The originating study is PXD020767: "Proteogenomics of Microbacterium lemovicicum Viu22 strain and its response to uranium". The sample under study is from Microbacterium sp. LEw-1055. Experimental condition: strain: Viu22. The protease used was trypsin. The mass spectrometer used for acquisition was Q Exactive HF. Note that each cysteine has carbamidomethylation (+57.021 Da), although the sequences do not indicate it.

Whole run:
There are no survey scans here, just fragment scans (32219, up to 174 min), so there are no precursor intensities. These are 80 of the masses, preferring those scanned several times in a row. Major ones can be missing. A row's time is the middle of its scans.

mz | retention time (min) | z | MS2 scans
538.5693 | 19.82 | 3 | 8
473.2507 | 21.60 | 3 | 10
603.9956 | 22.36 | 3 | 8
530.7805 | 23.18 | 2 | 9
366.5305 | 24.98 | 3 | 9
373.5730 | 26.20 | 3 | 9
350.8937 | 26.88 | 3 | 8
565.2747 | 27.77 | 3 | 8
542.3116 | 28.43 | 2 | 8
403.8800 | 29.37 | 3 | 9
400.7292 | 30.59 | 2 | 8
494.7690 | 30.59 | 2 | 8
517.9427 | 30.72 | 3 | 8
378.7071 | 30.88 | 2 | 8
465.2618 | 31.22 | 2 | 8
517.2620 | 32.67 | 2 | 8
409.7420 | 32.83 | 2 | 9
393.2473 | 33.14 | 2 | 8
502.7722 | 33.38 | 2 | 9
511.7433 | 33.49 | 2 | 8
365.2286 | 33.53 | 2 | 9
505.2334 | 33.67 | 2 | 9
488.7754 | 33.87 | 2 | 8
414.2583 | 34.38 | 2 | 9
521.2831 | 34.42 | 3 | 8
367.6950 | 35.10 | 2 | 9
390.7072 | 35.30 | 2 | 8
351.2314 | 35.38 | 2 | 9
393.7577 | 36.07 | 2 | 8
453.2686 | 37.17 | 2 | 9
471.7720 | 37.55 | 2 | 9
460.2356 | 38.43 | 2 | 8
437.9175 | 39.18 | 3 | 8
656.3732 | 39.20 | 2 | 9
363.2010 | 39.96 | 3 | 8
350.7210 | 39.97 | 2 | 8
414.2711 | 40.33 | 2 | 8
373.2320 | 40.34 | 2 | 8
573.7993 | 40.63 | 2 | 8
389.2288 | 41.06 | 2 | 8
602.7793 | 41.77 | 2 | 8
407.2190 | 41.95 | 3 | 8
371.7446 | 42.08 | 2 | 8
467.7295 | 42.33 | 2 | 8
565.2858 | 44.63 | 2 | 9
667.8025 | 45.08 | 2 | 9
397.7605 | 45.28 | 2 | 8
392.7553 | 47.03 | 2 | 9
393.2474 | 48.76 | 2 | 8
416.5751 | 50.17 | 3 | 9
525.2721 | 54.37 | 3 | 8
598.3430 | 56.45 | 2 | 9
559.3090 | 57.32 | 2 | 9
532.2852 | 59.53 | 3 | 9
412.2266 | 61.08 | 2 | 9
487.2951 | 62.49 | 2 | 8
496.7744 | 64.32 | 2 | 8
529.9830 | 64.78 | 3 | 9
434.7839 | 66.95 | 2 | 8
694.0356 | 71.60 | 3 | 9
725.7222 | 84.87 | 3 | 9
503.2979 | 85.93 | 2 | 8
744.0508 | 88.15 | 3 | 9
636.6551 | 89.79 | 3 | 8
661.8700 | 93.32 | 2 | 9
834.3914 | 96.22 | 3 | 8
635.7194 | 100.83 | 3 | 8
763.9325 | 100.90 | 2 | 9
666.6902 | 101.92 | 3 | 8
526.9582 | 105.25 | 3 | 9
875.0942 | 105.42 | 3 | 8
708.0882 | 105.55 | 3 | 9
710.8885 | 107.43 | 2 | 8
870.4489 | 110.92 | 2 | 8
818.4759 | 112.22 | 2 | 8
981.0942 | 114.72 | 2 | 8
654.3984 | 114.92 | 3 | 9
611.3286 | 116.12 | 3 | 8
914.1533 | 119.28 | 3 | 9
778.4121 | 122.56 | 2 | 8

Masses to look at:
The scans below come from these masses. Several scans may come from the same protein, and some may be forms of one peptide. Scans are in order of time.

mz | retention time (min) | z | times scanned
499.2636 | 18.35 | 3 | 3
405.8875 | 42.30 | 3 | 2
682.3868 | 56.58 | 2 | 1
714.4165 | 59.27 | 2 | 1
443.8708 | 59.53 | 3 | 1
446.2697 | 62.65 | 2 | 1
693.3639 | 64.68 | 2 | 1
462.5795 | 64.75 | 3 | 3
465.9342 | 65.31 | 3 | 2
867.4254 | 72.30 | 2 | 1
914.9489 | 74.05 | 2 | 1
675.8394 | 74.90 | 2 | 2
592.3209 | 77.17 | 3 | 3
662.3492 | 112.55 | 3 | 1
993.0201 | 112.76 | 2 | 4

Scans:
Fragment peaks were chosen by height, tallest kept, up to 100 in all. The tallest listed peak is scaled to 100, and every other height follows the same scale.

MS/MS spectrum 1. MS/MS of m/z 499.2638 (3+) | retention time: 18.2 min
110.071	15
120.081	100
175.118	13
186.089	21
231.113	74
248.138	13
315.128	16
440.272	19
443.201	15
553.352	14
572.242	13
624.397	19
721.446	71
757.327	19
Call: QFANEANPAIHRK
Estimated confidence: strong, 90%
Runners-up: none found
Peak assignments: 120.081 imm(F), 721.446 y(6), 186.089 internal-AN, 624.397 y(5), 440.272 y(3), 757.327 b(7)-H2O, 315.128 internal-ANE, 443.201 b(4)-H2O, 110.071 imm(H), 553.352 y(4), 248.138 a(2), 572.242 b(5)-H2O

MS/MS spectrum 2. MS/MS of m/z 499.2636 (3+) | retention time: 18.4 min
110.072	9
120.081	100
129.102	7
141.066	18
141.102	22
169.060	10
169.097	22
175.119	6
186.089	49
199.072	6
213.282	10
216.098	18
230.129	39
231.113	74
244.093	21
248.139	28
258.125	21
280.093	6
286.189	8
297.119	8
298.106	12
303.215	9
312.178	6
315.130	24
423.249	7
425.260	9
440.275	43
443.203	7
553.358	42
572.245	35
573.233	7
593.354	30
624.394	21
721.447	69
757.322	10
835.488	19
The same precursor as scan 1 and at about the same time. Recurring here: that scan's y(3), y(4), y(5) and y(6).
Call: QFANEANPAIHRK
Estimated confidence: very strong, 99%
Runners-up: none found
Peak assignments: 120.081 imm(F), 721.447 y(6), 186.089 internal-AN, 440.275 y(3), 553.358 y(4), 572.245 b(5)-H2O, 248.139 a(2), 315.130 internal-ANE, 141.102 internal-PA-CO, 169.097 internal-PA, 624.394 y(5), 244.093 internal-NE, 258.125 b(2)-H2O, 835.488 y(7), 216.098 internal-NE-CO, 757.322 b(7)-H2O, 303.215 y(2), 110.072 imm(H), 297.119 internal-ANE-H2O, 286.189 y(2)-NH3, 129.102 y(1)-H2O, 573.233 b(5)-NH3, 443.203 b(4)-H2O, 423.249 y(3)-NH3

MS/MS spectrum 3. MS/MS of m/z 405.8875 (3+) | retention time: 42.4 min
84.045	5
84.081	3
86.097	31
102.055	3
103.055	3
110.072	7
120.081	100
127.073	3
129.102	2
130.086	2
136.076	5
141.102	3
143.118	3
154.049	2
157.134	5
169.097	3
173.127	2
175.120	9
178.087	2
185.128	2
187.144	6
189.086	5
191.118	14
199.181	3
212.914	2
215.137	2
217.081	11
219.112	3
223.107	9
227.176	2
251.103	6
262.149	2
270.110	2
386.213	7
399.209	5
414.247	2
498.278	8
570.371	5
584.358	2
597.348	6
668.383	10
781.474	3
Call: FASELAVVHSR
Estimated confidence: very strong, 99%
Runners-up: none found
Peak assignments: 120.081 imm(F), 86.097 imm(L/I), 191.118 a(2), 217.081 internal-SE, 668.383 y(6), 175.120 y(1), 498.278 y(4), 110.072 imm(H), 597.348 y(5), 84.045 imm(E-H2O), 157.134 internal-LA-CO, 189.086 internal-SE-CO, 399.209 y(3), 781.474 y(7), 219.112 b(2), 102.055 imm(E), 185.128 internal-LA, 262.149 y(2)

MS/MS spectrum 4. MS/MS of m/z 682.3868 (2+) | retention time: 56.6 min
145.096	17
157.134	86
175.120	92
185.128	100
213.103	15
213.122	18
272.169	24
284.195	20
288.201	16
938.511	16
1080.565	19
Call: AIVAASDTLHIPR
Estimated confidence: strong, 90%
Runners-up: none found
Peak assignments: 185.128 b(2), 175.120 y(1), 157.134 a(2), 272.169 y(2), 284.195 b(3), 1080.565 y(10), 938.511 y(8)

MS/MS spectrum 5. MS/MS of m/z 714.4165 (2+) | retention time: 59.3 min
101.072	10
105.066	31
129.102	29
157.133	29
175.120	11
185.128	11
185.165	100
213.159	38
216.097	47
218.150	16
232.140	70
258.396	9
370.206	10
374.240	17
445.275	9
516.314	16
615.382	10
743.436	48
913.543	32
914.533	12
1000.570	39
Call: LVSQSGIGAVAAGVAK
Estimated confidence: very strong, 99%
Runners-up: none found
Peak assignments: 185.165 a(2), 743.436 y(9), 216.097 internal-SQ, 1000.570 y(12), 213.159 b(2), 913.543 y(11), 129.102 y(1)-H2O, 374.240 y(4), 516.314 y(6), 218.150 y(2), 101.072 imm(Q), 615.382 y(7), 445.275 y(5)

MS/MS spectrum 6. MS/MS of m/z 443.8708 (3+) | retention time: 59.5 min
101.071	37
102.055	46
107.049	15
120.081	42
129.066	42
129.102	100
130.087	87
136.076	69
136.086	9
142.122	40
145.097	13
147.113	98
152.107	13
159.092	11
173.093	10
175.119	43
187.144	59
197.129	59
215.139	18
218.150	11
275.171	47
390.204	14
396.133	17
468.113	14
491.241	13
Call: not identified

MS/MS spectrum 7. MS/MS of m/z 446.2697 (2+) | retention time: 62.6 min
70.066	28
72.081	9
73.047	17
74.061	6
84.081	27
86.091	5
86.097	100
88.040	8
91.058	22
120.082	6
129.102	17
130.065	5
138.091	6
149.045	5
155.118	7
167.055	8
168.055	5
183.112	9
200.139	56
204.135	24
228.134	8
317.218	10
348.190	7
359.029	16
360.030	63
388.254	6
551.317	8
Call: NLIYALGK
Estimated confidence: very strong, 99%
Runners-up: none found
Peak assignments: 86.097 imm(L/I), 200.139 a(2), 84.081 imm(K-NH3), 204.135 y(2), 129.102 y(1)-H2O, 317.218 y(3), 551.317 y(5), 228.134 b(2), 348.190 internal-IYA, 388.254 y(4)

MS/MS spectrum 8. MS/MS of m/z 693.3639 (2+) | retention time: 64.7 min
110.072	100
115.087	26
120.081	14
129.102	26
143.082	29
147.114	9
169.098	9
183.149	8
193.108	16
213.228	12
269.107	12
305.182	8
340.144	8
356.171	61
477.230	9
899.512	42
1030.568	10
Call: FAHMPLVLGDGTK
Estimated confidence: strong, 90%
Runners-up: none found
Peak assignments: 110.072 imm(H), 356.171 b(3), 899.512 y(9), 129.102 y(1)-H2O, 120.081 imm(F), 269.107 internal-HM, 1030.568 y(10), 147.114 y(1), 477.230 y(5), 305.182 y(3), 340.144 internal-AHM

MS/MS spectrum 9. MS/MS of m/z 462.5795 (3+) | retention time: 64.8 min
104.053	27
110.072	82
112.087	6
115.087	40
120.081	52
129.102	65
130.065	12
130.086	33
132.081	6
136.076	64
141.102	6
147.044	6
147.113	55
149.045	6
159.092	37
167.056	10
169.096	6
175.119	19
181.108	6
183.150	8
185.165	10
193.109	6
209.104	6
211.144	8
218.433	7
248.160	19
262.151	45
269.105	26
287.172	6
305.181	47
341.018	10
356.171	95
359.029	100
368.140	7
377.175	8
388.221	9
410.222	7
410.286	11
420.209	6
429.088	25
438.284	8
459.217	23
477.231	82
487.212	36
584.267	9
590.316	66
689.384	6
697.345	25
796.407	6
Same neutral mass as scan 8, at another charge and at about the same time. The peaks in common include scan 8's b(3), y(1), y(3) and y(5).
Call: FAHMPLVLGDGTK
Estimated confidence: very strong, 99%
Runners-up: none found
Peak assignments: 356.171 b(3), 477.231 y(5), 110.072 imm(H), 590.316 y(6), 129.102 y(1)-H2O, 147.113 y(1), 120.081 imm(F), 305.181 y(3), 487.212 b(4), 130.086 y(1)-NH3, 104.053 imm(M), 269.105 internal-HM, 697.345 b(6), 459.217 y(5)-H2O, 248.160 y(2), 584.267 b(5), 211.144 internal-PL, 183.150 internal-PL-CO, 796.407 b(7), 181.108 internal-AH-CO, 689.384 y(7), 420.209 y(4), 287.172 y(3)-H2O, 209.104 internal-AH

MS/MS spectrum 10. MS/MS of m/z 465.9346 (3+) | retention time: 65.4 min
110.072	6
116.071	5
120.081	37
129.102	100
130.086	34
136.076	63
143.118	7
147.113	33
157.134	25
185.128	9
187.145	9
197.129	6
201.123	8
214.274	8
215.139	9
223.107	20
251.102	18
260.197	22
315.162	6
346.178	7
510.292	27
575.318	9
Call: LAKDFPTISYIK
Estimated confidence: strong, 90%
Runners-up: none found
Peak assignments: 129.102 y(1)-H2O, 136.076 imm(Y), 120.081 imm(F), 130.086 y(1)-NH3, 147.113 y(1), 510.292 y(4), 157.134 a(2), 260.197 y(2), 223.107 internal-SY-CO, 251.102 internal-SY, 187.145 internal-TI-CO, 575.318 b(5), 185.128 b(2), 215.139 internal-TI, 201.123 internal-IS, 346.178 internal-FPT, 197.129 internal-TI-H2O

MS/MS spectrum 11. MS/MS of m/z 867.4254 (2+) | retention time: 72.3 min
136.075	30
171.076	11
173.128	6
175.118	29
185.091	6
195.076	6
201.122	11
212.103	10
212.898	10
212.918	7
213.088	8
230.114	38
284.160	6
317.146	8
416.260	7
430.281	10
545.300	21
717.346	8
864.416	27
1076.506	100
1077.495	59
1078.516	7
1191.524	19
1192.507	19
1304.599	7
Call: ISTQIDPDFGDEAAVR
Estimated confidence: strong, 90%
Runners-up: none found
Peak assignments: 1076.506 y(10), 230.114 internal-TQ, 175.118 y(1), 864.416 y(8), 545.300 y(5), 1191.524 y(11), 201.122 b(2), 212.103 internal-TQ-H2O, 717.346 y(7), 213.088 internal-DP, 317.146 internal-STQ, 1304.599 y(12), 416.260 y(4), 185.091 internal-DP-CO, 173.128 a(2), 284.160 b(3)-H2O

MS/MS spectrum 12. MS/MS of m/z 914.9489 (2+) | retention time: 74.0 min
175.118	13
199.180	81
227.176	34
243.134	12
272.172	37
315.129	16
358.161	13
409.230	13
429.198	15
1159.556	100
Call: ILEDAQPEEFFTHPR
Estimated confidence: strong, 90%
Runners-up: none found
Peak assignments: 1159.556 y(9), 199.180 a(2), 272.172 y(2), 227.176 b(2), 315.129 internal-DAQ, 429.198 internal-LEDA, 358.161 internal-LED, 409.230 y(3), 175.118 y(1), 243.134 internal-LE

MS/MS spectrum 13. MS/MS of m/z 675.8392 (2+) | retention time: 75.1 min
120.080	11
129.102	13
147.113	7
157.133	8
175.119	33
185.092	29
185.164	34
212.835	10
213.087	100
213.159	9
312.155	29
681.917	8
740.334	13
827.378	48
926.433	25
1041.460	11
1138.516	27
Call: IVPDVSGMTFER
Estimated confidence: very strong, 99%
Runners-up: none found
Peak assignments: 213.087 internal-PD, 827.378 y(7), 185.164 a(2), 175.119 y(1), 312.155 internal-VPD, 185.092 internal-PD-CO, 1138.516 y(10), 926.433 y(8), 740.334 y(6), 1041.460 y(9), 120.080 imm(F), 213.159 b(2)

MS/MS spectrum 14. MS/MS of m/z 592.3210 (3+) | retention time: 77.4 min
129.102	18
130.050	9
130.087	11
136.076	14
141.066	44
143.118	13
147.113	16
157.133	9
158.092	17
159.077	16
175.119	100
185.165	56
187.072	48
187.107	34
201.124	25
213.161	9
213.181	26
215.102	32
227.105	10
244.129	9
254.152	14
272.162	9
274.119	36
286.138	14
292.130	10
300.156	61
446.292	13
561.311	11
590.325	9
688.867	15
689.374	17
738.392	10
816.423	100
Call: ADIVGSFLRPEAVSSAR
Estimated confidence: strong, 90%
Runners-up: none found
Peak assignments: 175.119 y(1), 816.423 y(8), 300.156 b(3), 185.165 internal-IV-CO, 187.072 b(2), 274.119 internal-GSF-H2O, 187.107 internal-VS, 158.092 y(1)-NH3, 689.374 y(13) 2+ isotope, 159.077 a(2), 688.867 y(13) 2+, 227.105 internal-PE, 292.130 internal-GSF, 213.161 internal-IV, 244.129 internal-VGS, 272.162 a(3), 590.325 y(6)

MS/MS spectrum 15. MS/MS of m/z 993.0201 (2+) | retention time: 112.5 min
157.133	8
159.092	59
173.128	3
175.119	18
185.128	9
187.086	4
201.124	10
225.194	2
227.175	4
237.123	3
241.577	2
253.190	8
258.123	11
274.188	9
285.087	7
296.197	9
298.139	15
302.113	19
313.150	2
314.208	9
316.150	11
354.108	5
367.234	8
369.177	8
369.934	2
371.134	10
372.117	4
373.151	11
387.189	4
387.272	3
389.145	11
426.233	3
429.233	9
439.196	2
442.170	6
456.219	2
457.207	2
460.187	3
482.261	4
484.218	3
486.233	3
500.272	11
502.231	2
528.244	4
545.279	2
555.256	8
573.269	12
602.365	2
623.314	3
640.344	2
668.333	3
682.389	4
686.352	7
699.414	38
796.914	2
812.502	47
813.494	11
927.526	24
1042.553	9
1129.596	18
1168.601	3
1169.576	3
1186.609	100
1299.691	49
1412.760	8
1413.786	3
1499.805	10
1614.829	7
Call: IAWDSLIGSDDLPNTIVR
Estimated confidence: very strong, 99%
Runners-up: none found
Peak assignments: 1186.609 y(11), 159.092 imm(W), 1299.691 y(12), 812.502 y(7), 699.414 y(6), 927.526 y(8), 302.113 internal-WD, 1129.596 y(10), 175.119 y(1), 298.139 internal-DSL-H2O, 573.269 b(5), 389.145 internal-WDS, 316.150 internal-DSL, 258.123 internal-AW, 373.151 internal-AWD, 201.124 internal-SL, 371.134 internal-WDS-H2O, 1499.805 y(14), 296.197 internal-SLI-H2O, 429.233 internal-DSLI, 274.188 y(2), 185.128 b(2), 1042.553 y(9), 314.208 internal-SLI, 1412.760 y(13), 157.133 a(2), 555.256 b(5)-H2O, 1614.829 y(15), 686.352 b(6), 227.175 internal-LI, 682.389 y(6)-NH3, 387.272 y(3), 173.128 internal-SL-CO, 668.333 b(6)-H2O, 1169.576 y(11)-NH3, 1168.601 y(11)-H2O, 486.233 b(4), 426.233 internal-LPNT, 502.231 internal-WDSL, 602.365 y(5), 313.150 internal-PNT

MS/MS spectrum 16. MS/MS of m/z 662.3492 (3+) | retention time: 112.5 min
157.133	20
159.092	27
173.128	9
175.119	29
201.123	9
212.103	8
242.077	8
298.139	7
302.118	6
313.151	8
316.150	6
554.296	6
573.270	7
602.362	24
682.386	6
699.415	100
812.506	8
The same neutral mass as scan 15, in a different charge state and at about the same time. The peaks in common include scan 15's b(5), y(1), y(5), y(6) and y(7).
Call: IAWDSLIGSDDLPNTIVR
Estimated confidence: strong, 90%
Runners-up: none found
Peak assignments: 699.415 y(6), 175.119 y(1), 159.092 imm(W), 602.362 y(5), 157.133 a(2), 173.128 internal-SL-CO, 201.123 internal-SL, 313.151 internal-PNT, 212.103 internal-PN, 812.506 y(7), 298.139 internal-DSL-H2O, 573.270 b(5), 316.150 internal-DSL, 682.386 y(6)-NH3

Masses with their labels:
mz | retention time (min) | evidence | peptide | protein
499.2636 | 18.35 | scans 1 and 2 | QFANEANPAIHRK | -
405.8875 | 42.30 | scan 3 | FASELAVVHSR | Glutamate synthase large subunit (A0A2T7WGD4)
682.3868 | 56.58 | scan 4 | AIVAASDTLHIPR | -
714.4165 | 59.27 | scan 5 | LVSQSGIGAVAAGVAK | Glutamate synthase large subunit (A0A2T7WGD4)
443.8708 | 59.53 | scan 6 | not assigned | -
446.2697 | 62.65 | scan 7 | NLIYALGK | Glutamate synthase large subunit (A0A2T7WGD4)
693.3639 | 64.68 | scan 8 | FAHMPLVLGDGTK | -
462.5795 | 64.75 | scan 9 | FAHMPLVLGDGTK | -
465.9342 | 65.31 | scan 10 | LAKDFPTISYIK | -
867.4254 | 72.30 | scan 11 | ISTQIDPDFGDEAAVR | -
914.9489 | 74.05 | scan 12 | ILEDAQPEEFFTHPR | -
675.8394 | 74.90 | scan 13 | IVPDVSGMTFER | -
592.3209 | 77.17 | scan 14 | ADIVGSFLRPEAVSSAR | -
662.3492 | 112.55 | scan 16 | IAWDSLIGSDDLPNTIVR | -
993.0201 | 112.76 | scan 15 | IAWDSLIGSDDLPNTIVR | -

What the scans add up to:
- Scans 3, 5 and 7: 3 peptides of Glutamate synthase large subunit (DC432_09105, A0A2T7WGD4, Microbacterium testaceum). These scans cover residues 225-235, 719-726 and 1028-1043 of its 1525 residues.